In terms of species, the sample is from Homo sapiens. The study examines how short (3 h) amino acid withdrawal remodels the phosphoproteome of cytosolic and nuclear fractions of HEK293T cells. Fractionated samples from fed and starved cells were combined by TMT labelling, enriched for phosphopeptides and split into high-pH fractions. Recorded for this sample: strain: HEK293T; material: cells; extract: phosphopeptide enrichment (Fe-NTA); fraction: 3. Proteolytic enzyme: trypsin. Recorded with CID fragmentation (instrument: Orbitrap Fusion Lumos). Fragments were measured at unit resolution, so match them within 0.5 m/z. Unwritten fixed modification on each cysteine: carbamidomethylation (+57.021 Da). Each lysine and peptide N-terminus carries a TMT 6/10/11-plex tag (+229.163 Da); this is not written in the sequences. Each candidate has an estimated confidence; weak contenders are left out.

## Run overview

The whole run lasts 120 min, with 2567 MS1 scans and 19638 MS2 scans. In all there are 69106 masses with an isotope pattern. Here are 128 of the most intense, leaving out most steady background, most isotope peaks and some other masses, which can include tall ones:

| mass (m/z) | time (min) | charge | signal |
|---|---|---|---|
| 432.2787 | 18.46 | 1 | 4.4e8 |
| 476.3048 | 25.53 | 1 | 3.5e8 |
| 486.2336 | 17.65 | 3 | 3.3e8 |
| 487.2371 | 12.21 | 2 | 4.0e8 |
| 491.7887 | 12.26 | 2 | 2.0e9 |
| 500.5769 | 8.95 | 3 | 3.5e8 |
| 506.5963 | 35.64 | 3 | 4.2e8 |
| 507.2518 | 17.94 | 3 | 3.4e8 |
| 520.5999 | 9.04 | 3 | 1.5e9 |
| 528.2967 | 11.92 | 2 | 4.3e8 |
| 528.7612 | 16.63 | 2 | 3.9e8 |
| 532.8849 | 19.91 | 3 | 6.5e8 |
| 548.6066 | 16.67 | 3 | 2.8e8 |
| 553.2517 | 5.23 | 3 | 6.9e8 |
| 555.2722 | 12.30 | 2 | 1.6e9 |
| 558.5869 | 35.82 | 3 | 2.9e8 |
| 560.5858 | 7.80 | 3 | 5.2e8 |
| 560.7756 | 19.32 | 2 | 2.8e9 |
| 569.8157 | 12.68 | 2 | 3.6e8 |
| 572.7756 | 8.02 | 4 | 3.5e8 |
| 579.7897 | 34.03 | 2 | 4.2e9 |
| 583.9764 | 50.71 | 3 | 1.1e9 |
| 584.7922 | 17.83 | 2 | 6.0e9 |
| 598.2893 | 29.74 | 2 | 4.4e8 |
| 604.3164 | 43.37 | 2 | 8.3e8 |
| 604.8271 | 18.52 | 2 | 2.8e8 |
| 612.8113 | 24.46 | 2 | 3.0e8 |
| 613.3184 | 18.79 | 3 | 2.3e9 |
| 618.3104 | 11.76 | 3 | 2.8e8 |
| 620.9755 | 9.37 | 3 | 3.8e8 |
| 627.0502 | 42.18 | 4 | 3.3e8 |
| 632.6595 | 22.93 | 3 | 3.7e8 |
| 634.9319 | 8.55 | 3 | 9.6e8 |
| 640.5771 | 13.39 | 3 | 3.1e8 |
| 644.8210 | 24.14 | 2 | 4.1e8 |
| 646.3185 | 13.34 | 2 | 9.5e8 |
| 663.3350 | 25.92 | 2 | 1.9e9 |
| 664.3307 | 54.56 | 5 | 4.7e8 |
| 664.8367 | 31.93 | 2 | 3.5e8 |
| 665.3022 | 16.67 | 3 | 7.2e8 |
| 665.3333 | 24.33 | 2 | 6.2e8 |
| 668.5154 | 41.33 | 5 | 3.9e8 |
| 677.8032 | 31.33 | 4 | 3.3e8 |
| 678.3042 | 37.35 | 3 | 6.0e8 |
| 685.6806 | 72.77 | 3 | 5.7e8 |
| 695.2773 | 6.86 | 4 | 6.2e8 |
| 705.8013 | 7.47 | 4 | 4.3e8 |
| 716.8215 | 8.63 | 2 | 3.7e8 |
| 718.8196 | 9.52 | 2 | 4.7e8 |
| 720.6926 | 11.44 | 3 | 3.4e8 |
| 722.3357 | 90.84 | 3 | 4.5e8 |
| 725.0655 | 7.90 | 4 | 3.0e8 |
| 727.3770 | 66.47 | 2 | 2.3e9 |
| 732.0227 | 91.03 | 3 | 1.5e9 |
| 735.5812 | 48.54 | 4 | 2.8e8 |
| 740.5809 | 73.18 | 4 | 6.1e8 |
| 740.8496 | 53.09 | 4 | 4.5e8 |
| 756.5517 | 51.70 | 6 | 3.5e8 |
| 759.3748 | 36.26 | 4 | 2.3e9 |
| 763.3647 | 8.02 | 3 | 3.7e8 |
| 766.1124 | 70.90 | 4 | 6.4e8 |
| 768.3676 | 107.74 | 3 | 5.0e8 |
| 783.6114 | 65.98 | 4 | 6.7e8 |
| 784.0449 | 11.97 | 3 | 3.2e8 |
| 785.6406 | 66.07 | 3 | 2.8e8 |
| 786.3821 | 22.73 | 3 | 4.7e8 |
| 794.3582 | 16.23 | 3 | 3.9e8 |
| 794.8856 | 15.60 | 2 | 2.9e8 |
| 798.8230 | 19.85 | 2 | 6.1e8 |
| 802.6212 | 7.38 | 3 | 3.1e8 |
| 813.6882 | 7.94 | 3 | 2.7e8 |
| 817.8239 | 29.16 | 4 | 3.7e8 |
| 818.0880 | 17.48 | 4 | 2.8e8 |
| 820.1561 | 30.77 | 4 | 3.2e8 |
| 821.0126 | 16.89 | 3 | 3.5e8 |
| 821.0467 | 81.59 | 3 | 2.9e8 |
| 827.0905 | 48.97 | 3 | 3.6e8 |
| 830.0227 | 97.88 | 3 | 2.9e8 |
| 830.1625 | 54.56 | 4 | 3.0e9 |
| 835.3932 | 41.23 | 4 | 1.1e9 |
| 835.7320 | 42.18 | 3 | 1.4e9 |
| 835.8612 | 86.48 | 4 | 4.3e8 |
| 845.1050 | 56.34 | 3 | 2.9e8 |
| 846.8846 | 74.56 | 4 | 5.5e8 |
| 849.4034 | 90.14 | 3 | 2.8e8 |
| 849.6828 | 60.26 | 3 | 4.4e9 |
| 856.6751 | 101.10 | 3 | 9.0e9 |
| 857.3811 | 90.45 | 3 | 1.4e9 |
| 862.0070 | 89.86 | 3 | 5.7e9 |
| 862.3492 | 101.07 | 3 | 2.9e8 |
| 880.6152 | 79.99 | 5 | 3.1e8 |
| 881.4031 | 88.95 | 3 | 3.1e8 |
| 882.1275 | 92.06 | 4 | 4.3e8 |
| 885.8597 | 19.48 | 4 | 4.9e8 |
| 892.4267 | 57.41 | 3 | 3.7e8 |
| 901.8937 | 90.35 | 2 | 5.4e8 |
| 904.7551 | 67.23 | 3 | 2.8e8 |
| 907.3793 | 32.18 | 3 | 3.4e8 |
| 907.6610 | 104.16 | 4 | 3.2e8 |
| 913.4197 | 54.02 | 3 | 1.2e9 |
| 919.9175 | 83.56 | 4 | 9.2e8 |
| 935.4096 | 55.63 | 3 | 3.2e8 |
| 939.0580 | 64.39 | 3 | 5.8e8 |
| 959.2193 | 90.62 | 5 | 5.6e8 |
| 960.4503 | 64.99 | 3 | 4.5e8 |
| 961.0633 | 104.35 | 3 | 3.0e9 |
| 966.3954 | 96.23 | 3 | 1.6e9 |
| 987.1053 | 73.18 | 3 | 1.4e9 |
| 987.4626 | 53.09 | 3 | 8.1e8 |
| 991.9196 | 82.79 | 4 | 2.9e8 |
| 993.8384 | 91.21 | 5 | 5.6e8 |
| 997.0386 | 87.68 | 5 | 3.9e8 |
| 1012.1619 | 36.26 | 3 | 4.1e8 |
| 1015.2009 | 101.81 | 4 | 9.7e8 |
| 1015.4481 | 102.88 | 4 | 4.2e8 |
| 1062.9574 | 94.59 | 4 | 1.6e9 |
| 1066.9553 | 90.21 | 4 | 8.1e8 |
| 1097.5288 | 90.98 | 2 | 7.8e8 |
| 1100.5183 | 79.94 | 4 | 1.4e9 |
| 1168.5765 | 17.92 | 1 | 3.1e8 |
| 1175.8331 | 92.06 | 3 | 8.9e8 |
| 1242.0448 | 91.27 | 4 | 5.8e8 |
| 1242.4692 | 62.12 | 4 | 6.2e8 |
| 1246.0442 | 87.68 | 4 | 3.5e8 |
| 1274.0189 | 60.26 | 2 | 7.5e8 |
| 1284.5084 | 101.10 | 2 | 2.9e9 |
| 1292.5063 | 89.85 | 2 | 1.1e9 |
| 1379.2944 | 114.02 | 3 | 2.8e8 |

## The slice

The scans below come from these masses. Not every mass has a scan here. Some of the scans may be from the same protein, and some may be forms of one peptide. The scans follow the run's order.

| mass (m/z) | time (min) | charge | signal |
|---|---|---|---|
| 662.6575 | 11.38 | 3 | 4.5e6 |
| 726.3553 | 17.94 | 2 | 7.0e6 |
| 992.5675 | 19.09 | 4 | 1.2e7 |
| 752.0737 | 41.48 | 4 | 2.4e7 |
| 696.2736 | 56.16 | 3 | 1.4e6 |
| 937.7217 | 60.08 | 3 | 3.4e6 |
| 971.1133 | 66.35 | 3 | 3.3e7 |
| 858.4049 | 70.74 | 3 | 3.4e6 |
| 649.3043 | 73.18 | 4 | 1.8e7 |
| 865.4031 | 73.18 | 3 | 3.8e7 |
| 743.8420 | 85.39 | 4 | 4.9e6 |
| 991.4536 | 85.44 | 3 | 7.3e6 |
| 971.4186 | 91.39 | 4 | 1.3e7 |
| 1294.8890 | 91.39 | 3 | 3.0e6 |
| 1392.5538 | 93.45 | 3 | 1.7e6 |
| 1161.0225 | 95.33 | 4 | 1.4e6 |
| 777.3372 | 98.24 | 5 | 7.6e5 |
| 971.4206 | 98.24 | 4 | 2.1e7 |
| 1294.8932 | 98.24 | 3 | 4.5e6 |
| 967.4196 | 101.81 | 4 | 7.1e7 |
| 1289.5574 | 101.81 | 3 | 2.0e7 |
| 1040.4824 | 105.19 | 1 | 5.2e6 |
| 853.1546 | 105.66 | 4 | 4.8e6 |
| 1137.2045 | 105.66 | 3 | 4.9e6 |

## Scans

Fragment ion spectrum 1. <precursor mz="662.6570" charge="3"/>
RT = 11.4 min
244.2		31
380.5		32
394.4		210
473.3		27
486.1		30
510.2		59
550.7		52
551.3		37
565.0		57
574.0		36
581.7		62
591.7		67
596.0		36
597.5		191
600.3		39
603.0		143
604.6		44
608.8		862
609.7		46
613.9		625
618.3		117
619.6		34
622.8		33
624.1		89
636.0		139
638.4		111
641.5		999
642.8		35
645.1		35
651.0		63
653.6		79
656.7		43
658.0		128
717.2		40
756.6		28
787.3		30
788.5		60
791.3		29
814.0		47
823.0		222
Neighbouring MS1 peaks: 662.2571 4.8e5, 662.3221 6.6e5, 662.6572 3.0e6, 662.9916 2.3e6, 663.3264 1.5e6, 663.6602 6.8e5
Possible sequences: no confident match

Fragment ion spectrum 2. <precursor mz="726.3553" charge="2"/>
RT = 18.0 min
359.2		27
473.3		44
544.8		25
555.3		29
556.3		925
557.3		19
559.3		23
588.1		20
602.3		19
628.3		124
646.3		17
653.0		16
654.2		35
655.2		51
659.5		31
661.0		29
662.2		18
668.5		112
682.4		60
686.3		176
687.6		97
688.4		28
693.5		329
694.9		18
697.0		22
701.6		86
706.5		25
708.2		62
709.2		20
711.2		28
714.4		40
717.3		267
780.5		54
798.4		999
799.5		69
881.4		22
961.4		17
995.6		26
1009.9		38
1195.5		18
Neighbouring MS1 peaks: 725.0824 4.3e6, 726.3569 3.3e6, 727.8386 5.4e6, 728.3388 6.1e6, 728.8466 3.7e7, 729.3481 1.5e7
Possible sequences: {"ENT[Phospho]PPALSGTR": 0.90}
Peak assignments:
m/z 798.4: y8+
m/z 556.3: b3-H3PO4+
m/z 717.3: prec-H2O++
m/z 701.6: y7+
m/z 799.5: y8+ isotope
m/z 780.5: y8-H2O+
m/z 473.3: b2+
m/z 654.2: b3+
m/z 359.2: b1+
m/z 995.6: y10-H3PO4+
m/z 881.4: y9-H3PO4+
m/z 557.3: b3-H3PO4+ isotope

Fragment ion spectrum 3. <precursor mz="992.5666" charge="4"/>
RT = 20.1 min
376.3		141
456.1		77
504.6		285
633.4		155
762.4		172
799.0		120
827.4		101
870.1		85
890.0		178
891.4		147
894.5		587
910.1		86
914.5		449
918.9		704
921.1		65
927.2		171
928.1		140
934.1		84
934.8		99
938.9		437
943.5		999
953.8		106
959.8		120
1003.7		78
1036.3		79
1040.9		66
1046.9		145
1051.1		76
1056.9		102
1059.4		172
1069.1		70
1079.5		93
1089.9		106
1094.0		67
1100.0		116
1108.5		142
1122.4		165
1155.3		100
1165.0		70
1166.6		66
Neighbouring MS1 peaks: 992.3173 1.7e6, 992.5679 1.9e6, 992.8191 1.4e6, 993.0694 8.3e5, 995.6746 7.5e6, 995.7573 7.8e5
Possible sequences: no confident match

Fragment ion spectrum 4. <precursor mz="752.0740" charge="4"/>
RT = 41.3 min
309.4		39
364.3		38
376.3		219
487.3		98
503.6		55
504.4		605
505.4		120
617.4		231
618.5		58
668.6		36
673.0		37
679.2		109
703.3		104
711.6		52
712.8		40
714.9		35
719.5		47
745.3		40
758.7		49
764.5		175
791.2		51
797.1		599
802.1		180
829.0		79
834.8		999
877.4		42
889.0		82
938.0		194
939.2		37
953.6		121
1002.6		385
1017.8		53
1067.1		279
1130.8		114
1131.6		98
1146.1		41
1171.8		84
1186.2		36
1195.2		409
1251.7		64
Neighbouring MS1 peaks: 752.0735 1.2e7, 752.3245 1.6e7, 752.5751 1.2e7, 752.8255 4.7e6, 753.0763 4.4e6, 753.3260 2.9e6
Possible sequences: {"YQEDS[Phospho]DPERS[Phospho]DYEEQQLQK": 0.45, "Y[Phospho]QEDSDPERS[Phospho]DYEEQQLQK": 0.20, "Y[Phospho]QEDS[Phospho]DPERSDYEEQQLQK": 0.20, "YQEDS[Phospho]DPERSDY[Phospho]EEQQLQK": 0.10}
Same sequence; the site is what is uncertain.
Peak assignments, taking the likeliest candidate:
m/z 504.4: y2+
m/z 1195.2: b16++
m/z 1002.6: y6+
m/z 1067.1: b14++
m/z 617.4: y3+
m/z 376.3: y1+
m/z 938.0: b12++
m/z 953.6: b13-H3PO4++
m/z 505.4: y2+ isotope
m/z 1130.8: b15++
m/z 487.3: y2-NH3+
m/z 1131.6: y7+
m/z 889.0: b12-H3PO4++
m/z 1251.7: b17++
m/z 618.5: y3+ isotope
m/z 1017.8: b14-H3PO4++
m/z 1146.1: b16-H3PO4++
m/z 309.4: y3++

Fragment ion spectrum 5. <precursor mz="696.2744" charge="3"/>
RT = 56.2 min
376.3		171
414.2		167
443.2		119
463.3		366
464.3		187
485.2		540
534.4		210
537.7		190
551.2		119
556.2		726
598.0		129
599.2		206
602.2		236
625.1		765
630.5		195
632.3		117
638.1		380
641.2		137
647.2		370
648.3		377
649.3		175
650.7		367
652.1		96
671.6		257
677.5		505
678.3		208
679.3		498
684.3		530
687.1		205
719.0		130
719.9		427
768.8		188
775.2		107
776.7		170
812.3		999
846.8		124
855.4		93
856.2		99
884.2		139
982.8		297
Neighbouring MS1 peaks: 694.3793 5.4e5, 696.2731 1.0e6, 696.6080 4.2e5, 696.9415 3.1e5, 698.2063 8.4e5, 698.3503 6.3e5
Possible sequences: {"DWEDDS[Dehydrated]DEDMSNFDR": 0.65, "DWEDDSD[Dehydrated]EDMSNFDR": 0.10, "DWEDD[Dehydrated]SDEDMSNFDR": 0.05, "something else": 0.20}
Same sequence; the site is what is uncertain.
Peak assignments, taking the likeliest candidate:
m/z 638.1: y5+
m/z 650.7: b9-H2O++
m/z 602.2: b8++
m/z 599.2: y10++
m/z 537.7: b7++
m/z 768.8: b11++
m/z 884.2: y7+
m/z 551.2: y4+
m/z 443.2: y7++
m/z 632.3: a3+
m/z 775.2: b4+

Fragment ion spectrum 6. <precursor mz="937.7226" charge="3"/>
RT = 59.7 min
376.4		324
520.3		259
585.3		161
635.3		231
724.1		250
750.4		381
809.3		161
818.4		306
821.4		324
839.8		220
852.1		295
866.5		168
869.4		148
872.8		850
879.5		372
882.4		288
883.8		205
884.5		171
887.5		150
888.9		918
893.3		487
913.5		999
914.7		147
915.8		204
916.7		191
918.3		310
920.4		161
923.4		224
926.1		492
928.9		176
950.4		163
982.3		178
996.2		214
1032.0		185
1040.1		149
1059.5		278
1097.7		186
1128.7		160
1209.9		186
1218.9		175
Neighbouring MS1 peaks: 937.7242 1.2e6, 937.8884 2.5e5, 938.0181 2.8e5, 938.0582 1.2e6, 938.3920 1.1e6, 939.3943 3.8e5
Possible sequences: {"ILEGDNGMDS[Phospho]DM[Oxidation]EEEADDGSK": 0.70, "ILEGDNGM[Oxidation]DS[Phospho]DMEEEADDGSK": 0.15}
Same sequence; the site is what is uncertain.
Peak assignments, taking the likeliest candidate:
m/z 893.3: y14-H3PO4++
m/z 750.4: y5+
m/z 376.4: y1+
m/z 821.4: y6+
m/z 882.4: b14-H3PO4++
m/z 1059.5: b8+
m/z 520.3: y3+
m/z 635.3: y4+
m/z 996.2: b15++
m/z 1097.7: b18-H3PO4++
m/z 982.3: b16-H3PO4++
m/z 1218.9: b20++
m/z 950.4: y7+
m/z 585.3: b3+
m/z 1040.1: b17-H3PO4++

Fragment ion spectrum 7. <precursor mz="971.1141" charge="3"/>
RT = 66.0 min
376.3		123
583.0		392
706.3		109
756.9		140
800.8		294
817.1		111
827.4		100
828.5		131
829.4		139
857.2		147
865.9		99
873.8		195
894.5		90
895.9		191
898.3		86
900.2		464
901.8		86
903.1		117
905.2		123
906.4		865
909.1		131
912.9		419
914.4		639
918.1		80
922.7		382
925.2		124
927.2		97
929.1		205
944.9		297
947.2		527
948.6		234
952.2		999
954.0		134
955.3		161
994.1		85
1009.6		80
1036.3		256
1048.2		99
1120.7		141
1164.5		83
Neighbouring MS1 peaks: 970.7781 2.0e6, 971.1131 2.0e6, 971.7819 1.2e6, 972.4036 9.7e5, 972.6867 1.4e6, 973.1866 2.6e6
Possible sequences: no confident match

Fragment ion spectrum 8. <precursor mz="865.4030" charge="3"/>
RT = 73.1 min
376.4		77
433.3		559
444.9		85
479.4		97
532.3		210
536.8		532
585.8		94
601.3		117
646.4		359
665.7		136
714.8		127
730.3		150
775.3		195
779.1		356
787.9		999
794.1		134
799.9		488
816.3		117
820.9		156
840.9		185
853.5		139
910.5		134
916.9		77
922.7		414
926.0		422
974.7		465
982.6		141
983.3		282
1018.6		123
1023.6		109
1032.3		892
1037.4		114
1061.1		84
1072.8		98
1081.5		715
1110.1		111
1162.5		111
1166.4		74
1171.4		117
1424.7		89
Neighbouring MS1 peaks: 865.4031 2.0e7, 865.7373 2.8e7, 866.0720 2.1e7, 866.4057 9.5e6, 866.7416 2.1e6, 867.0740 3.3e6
Possible sequences: {"PYRIES[Phospho]DEEEDFENVGK": 0.99}
Peak assignments:
m/z 787.9: b11-H3PO4++
m/z 1032.3: b14++ or b15-H3PO4++
m/z 1081.5: b15++
m/z 433.3: y2+
m/z 536.8: b7-H3PO4++
m/z 974.7: b13++ or y14++
m/z 926.0: b13-H3PO4++ or y14-H3PO4++
m/z 922.7: y6+
m/z 646.4: y4+ or b3+
m/z 779.1: b10++
m/z 983.3: b14-H3PO4++
m/z 532.3: y3+
m/z 775.3: y5+
m/z 730.3: b10-H3PO4++
m/z 665.7: b9-H3PO4++
m/z 910.5: b12++
m/z 714.8: b9++
m/z 601.3: b8-H3PO4++
m/z 1037.4: y7+ or b6-H2O+
m/z 1110.1: b16++
m/z 479.4: b6-H3PO4++
m/z 585.8: b7++
m/z 1424.7: y10+
m/z 444.9: b5++
m/z 1061.1: b16-H3PO4++
m/z 376.4: y1+
m/z 1166.4: y8+

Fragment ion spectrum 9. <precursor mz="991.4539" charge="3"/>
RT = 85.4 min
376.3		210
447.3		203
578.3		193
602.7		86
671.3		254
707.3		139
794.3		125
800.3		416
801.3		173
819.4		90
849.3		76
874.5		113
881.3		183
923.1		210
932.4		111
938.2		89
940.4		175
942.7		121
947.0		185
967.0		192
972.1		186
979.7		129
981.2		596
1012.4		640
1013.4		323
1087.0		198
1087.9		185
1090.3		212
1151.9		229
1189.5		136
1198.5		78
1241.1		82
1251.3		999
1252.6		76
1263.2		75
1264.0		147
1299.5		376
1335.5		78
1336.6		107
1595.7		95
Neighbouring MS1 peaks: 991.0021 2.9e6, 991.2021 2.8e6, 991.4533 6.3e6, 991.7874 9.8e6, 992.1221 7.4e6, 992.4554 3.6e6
Possible sequences: {"AQIEEPDPPEMETS[Phospho]LDSSEMAK": 0.65, "AQIEEPDPPEMETSLDS[Phospho]SEMAK": 0.15, "AQIEEPDPPEMET[Phospho]SLDSSEMAK": 0.15, "AQIEEPDPPEMETSLDSS[Phospho]EMAK": 0.05}
Same sequence; the site is what is uncertain.
Peak assignments, taking the likeliest candidate:
m/z 1012.4: b7+
m/z 981.2: y15++
m/z 800.3: b5+
m/z 1299.5: b21++
m/z 1013.4: b7+ isotope
m/z 671.3: b4+
m/z 1151.9: y18++
m/z 1090.3: b17++
m/z 376.3: y1+
m/z 447.3: y2+
m/z 1087.0: y17++
m/z 578.3: y3+
m/z 881.3: y6+
m/z 940.4: b15-H3PO4++
m/z 801.3: b5+ isotope
m/z 707.3: y4+
m/z 1189.5: b9-NH3+
m/z 794.3: y5+
m/z 932.4: y14++ or b14++
m/z 1336.6: y21++
m/z 1595.7: b12+
m/z 819.4: y12++
m/z 1335.5: b10+
m/z 1198.5: b19++
m/z 849.3: b13++

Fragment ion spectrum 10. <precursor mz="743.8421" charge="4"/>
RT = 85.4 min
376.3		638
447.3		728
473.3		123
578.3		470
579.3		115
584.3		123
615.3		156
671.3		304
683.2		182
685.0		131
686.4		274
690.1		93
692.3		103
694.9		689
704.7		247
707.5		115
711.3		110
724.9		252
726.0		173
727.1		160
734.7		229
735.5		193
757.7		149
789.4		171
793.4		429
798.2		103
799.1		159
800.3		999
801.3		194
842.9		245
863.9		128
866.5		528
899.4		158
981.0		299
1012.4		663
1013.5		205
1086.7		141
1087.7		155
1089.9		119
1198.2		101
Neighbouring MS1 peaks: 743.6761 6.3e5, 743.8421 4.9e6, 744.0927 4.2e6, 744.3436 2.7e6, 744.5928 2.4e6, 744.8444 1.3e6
Possible sequences: {"AQIEEPDPPEMETS[Phospho]LDSSEMAK": 0.35, "AQIEEPDPPEMETSLDS[Phospho]SEMAK": 0.25, "AQIEEPDPPEMET[Phospho]SLDSSEMAK": 0.15, "AQIEEPDPPEMETSLDSS[Phospho]EMAK": 0.10}
Same sequence; the site is what is uncertain.
Peak assignments, taking the likeliest candidate:
m/z 800.3: b5+
m/z 447.3: y2+
m/z 1012.4: b7+
m/z 376.3: y1+
m/z 578.3: y3+
m/z 671.3: b4+
m/z 981.0: y15++
m/z 724.9: b11-H2O++
m/z 1013.5: b7+ isotope
m/z 801.3: b5+ isotope
m/z 789.4: b12-H2O++
m/z 1089.9: b17++
m/z 707.5: y4+
m/z 579.3: y3+ isotope
m/z 798.2: b12++
m/z 1198.2: b19++

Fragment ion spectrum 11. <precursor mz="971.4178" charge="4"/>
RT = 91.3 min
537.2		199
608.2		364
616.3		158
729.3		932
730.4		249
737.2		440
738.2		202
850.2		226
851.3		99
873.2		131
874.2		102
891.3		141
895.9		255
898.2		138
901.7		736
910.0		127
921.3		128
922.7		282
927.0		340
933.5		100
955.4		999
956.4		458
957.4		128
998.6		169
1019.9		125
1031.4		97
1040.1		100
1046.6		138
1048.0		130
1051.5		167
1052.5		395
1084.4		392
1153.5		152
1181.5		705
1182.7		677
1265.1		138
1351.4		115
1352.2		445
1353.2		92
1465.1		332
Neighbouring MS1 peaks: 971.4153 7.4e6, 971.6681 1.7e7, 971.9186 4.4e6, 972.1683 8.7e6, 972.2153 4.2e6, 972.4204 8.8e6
Possible sequences: {"VTDALPEPEPPGAMAAS[Phospho]EDEEEEEEALEAM[Oxidation]QSR": 0.90}
Peak assignments:
m/z 955.4: b7+
m/z 729.3: b5+
m/z 1181.5: b9+
m/z 956.4: b7+ isotope
m/z 737.2: y6+
m/z 1052.5: b8+
m/z 608.2: y5+
m/z 730.4: b5+ isotope
m/z 850.2: y7+
m/z 738.2: y6+ isotope
m/z 537.2: y4+
m/z 616.3: b4+
m/z 1153.5: a9+
m/z 921.3: y8+
m/z 1351.4: y24++
m/z 851.3: y7+ isotope

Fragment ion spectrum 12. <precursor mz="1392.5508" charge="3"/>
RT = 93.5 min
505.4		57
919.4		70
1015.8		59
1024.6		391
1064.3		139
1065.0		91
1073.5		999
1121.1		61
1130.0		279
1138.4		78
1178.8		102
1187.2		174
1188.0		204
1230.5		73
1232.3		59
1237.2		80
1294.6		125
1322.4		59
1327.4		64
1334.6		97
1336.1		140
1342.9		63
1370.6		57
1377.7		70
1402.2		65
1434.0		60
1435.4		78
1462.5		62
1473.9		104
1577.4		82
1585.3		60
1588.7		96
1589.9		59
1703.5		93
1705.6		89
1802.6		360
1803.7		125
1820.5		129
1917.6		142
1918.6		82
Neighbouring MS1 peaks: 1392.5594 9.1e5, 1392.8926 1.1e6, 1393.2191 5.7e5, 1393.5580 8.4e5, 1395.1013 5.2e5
Possible sequences: {"FSEMM[Oxidation]NNMGGDEDVDLPEVDGADDDS[Phospho]QDSDDEK": 0.25, "FSEM[Oxidation]MNNMGGDEDVDLPEVDGADDDS[Phospho]QDSDDEK": 0.25, "FSEMMNNM[Oxidation]GGDEDVDLPEVDGADDDSQDS[Phospho]DDEK": 0.20, "FSEMMNNM[Oxidation]GGDEDVDLPEVDGADDDS[Phospho]QDSDDEK": 0.15}
Same sequence; the site is what is uncertain.
Peak assignments, taking the likeliest candidate:
m/z 1073.5: y17++
m/z 1024.6: y17-H3PO4++ or y16++
m/z 1802.6: b14+
m/z 1130.0: y18++
m/z 1187.2: y19++
m/z 1917.6: b15+
m/z 1064.3: b17++ or y17-H2O++
m/z 1820.5: y14+
m/z 1294.6: y21++
m/z 1803.7: b14+ isotope
m/z 1473.9: y25++
m/z 1588.7: b12+
m/z 1703.5: b13+
m/z 1705.6: y13+
m/z 1918.6: b15+ isotope
m/z 1577.4: y11+
m/z 1237.2: y20++
m/z 1138.4: y19-H3PO4++
m/z 1230.5: b8+
m/z 919.4: y6-H2O+
m/z 1327.4: b10-NH3+
m/z 1462.5: y10+
m/z 1232.3: y8+
m/z 505.4: y2+

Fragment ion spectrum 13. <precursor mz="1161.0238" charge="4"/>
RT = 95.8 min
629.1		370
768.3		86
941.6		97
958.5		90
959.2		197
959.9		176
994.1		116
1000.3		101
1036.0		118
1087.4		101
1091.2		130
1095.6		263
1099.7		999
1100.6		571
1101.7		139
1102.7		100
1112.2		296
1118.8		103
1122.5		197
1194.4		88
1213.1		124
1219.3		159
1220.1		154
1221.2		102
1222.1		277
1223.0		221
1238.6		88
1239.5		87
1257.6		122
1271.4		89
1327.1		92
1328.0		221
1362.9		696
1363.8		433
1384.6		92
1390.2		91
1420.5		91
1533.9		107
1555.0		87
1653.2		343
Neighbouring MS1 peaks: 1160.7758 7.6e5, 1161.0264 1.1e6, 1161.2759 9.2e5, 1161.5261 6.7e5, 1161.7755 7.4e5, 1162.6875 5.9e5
Possible sequences: {"KEPDAEPAEGEEEEAQPAATDAPNGDLT[Phospho]PEMILSM[Oxidation]MDR at M+2": 0.25, "KEPDAEPAEGEEEEAQPAATDAPNGDLT[Phospho]PEMILSMM[Oxidation]DR at M+2": 0.20, "KEPDAEPAEGEEEEAQPAATDAPN[Deamidated]GDLT[Phospho]PEMILSMM[Oxidation]DR at M+1": 0.10, "KEPDAEPAEGEEEEAQPAATDAPNGDLT[Phospho]PEM[Oxidation]ILSMMDR at M+2": 0.05, "something else": 0.40}
Peak assignments, taking the likeliest candidate:
m/z 1099.7: b16++
m/z 1362.9: b22++
m/z 1219.3: b19++
m/z 1036.0: b15++
m/z 994.1: y17++
m/z 1000.3: b14++
m/z 1327.1: b21++
m/z 958.5: y16++
m/z 1238.6: y10+
m/z 768.3: y6+

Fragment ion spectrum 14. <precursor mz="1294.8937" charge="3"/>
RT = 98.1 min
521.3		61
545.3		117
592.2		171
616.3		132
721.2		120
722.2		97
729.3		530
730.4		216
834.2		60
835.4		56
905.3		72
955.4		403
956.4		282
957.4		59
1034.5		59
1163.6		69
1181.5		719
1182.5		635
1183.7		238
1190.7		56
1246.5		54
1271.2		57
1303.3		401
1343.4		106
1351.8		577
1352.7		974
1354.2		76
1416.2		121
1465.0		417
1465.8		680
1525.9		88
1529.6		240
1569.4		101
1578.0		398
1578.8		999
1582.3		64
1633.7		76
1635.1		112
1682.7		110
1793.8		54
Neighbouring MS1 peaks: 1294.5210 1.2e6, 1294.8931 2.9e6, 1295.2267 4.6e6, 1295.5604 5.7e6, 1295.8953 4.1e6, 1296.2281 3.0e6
The same neutral mass as scan 11, in a different charge state, but 7 min later. A modification may sit on another residue here, which would move the fragments between the two sites. The peaks in common include scan 11's b4+, b5+, b7+ and b9+.
Possible sequences: {"VTDALPEPEPPGAM[Oxidation]AAS[Phospho]EDEEEEEEALEAMQSR": 0.90}
Peak assignments:
m/z 1181.5: b9+
m/z 1182.5: b9+ isotope
m/z 1351.8: y24++ or b23-H2O++
m/z 729.3: b5+
m/z 1465.0: y26++
m/z 955.4: b7+
m/z 1303.3: y23++
m/z 1578.0: y28++
m/z 956.4: b7+ isotope
m/z 730.4: b5+ isotope
m/z 592.2: y5+
m/z 616.3: b4+
m/z 1416.2: y25++ or b24-H2O++
m/z 721.2: y6+
m/z 545.3: b3+
m/z 905.3: y8+
m/z 521.3: y4+
m/z 834.2: y7+
m/z 1190.7: y20++

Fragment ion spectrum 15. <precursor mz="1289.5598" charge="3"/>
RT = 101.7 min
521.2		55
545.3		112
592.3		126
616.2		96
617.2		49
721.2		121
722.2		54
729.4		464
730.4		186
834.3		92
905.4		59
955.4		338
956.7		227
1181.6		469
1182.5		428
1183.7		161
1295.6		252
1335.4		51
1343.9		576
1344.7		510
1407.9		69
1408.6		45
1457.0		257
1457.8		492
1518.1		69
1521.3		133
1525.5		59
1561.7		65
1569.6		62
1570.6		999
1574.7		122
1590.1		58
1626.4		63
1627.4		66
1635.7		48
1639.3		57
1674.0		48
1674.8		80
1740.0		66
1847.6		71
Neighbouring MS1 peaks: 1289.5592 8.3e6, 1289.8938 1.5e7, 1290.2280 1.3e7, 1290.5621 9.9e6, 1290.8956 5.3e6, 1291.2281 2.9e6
Against scan 11, the neutral mass is about 15.98 Da lighter. Recurring here: scan 11's b4+, b5+, b7+ and b9+. Shifted by that mass: that scan's y4+ to 521.2, y5+ to 592.3, y6+ to 721.2, y7+ to 834.3, y8+ to 905.4.
Possible sequences: {"VTDALPEPEPPGAMAAS[Phospho]EDEEEEEEALEAMQSR": 0.90}
Peak assignments:
m/z 1343.9: y24++
m/z 1181.6: b9+
m/z 729.4: b5+
m/z 955.4: b7+
m/z 1457.0: y26++
m/z 730.4: b5+ isotope
m/z 1521.3: y27++
m/z 592.3: y5+
m/z 721.2: y6+
m/z 545.3: b3+
m/z 616.2: b4+
m/z 834.3: y7+
m/z 1626.4: y29++
m/z 1569.6: y28++
m/z 905.4: y8+
m/z 521.2: y4+
m/z 722.2: y6+ isotope
m/z 617.2: b4+ isotope
m/z 1674.0: b29++

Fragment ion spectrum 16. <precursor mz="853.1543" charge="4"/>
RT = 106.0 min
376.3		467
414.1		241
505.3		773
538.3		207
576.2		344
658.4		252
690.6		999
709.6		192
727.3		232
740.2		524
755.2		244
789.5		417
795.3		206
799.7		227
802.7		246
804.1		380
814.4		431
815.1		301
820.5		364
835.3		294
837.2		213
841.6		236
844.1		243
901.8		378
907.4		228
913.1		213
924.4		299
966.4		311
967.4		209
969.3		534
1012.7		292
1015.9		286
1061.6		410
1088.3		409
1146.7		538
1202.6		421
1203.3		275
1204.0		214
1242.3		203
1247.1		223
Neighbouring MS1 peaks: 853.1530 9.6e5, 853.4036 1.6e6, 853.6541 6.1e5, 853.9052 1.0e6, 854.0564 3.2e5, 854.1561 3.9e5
Possible sequences: {"DVDVS[Phospho]VYDFEEEQQEGLLSEVNAEK": 0.90, "DVDVSVY[Phospho]DFEEEQQEGLLSEVNAEK": 0.05}
Same sequence; the site is what is uncertain.
Peak assignments, taking the likeliest candidate:
m/z 690.6: y4+
m/z 505.3: y2+
m/z 1146.7: b17++
m/z 376.3: y1+
m/z 1202.6: b8+
m/z 789.5: y5+
m/z 1061.6: b15++
m/z 901.8: y14++
m/z 576.2: y3+
m/z 966.4: y15++
m/z 924.4: b6+
m/z 1012.7: b15-H3PO4++
m/z 1203.3: b18++
m/z 658.4: b4+
m/z 709.6: y11++

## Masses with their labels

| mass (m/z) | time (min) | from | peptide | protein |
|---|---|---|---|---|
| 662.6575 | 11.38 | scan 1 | no label | - |
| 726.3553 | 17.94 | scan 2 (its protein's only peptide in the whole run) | ENT[Phospho]PPALSGTR | RRM2 (rests on one peptide) |
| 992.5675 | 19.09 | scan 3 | no label | - |
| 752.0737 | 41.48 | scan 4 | YQEDS[Phospho]DPERS[Phospho]DYEEQQLQK (site uncertain) | ALKBH5 |
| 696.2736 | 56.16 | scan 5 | DWEDDS[Dehydrated]DEDMSNFDR (uncertain) | PTGES3, if the peptide is right |
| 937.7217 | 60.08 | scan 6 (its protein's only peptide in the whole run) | ILEGDNGMDS[Phospho]DM[Oxidation]EEEADDGSK (site uncertain) | CAAP1 (rests on one peptide) |
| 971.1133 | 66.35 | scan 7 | no label | - |
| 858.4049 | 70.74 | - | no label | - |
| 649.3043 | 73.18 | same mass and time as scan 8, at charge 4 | PYRIES[Phospho]DEEEDFENVGK | RSF1 |
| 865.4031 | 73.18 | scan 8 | PYRIES[Phospho]DEEEDFENVGK | RSF1 |
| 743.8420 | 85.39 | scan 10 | AQIEEPDPPEMETS[Phospho]LDSSEMAK (site uncertain) | RSF1 |
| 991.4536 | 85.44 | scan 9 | AQIEEPDPPEMETS[Phospho]LDSSEMAK (site uncertain) | RSF1 |
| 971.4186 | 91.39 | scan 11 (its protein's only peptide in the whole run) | VTDALPEPEPPGAMAAS[Phospho]EDEEEEEEALEAM[Oxidation]QSR | CHMP3 (rests on one peptide) |
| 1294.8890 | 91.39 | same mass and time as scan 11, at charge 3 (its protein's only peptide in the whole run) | VTDALPEPEPPGAMAAS[Phospho]EDEEEEEEALEAM[Oxidation]QSR | CHMP3 (rests on one peptide) |
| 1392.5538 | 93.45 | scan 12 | FSEMM[Oxidation]NNMGGDEDVDLPEVDGADDDS[Phospho]QDSDDEK (site uncertain) | PTGES3 |
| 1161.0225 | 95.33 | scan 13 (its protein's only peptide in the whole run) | KEPDAEPAEGEEEEAQPAATDAPNGDLT[Phospho]PEMILSM[Oxidation]MDR at M+2 (only a guess) | CTCF, if the peptide is right (rests on one peptide) |
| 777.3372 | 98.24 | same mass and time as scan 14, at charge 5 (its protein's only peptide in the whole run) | VTDALPEPEPPGAM[Oxidation]AAS[Phospho]EDEEEEEEALEAMQSR | CHMP3 (rests on one peptide) |
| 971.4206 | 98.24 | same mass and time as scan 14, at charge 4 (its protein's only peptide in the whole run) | VTDALPEPEPPGAM[Oxidation]AAS[Phospho]EDEEEEEEALEAMQSR | CHMP3 (rests on one peptide) |
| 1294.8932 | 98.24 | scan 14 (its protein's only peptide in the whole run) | VTDALPEPEPPGAM[Oxidation]AAS[Phospho]EDEEEEEEALEAMQSR | CHMP3 (rests on one peptide) |
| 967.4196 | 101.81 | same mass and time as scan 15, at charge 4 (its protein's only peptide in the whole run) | VTDALPEPEPPGAMAAS[Phospho]EDEEEEEEALEAMQSR | CHMP3 (rests on one peptide) |
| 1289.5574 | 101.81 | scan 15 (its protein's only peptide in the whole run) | VTDALPEPEPPGAMAAS[Phospho]EDEEEEEEALEAMQSR | CHMP3 (rests on one peptide) |
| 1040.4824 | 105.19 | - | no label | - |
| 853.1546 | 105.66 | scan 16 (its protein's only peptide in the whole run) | DVDVS[Phospho]VYDFEEEQQEGLLSEVNAEK (site uncertain) | CTCF (rests on one peptide) |
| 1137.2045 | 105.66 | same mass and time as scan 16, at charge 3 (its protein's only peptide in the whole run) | DVDVS[Phospho]VYDFEEEQQEGLLSEVNAEK (site uncertain) | CTCF (rests on one peptide) |

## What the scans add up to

- Scans 8, 9 and 10: 2 peptides of Remodeling and spacing factor 1 (RSF1, Q96T23). These scans cover residues 527-548 and 1340-1356 of its 1441 residues.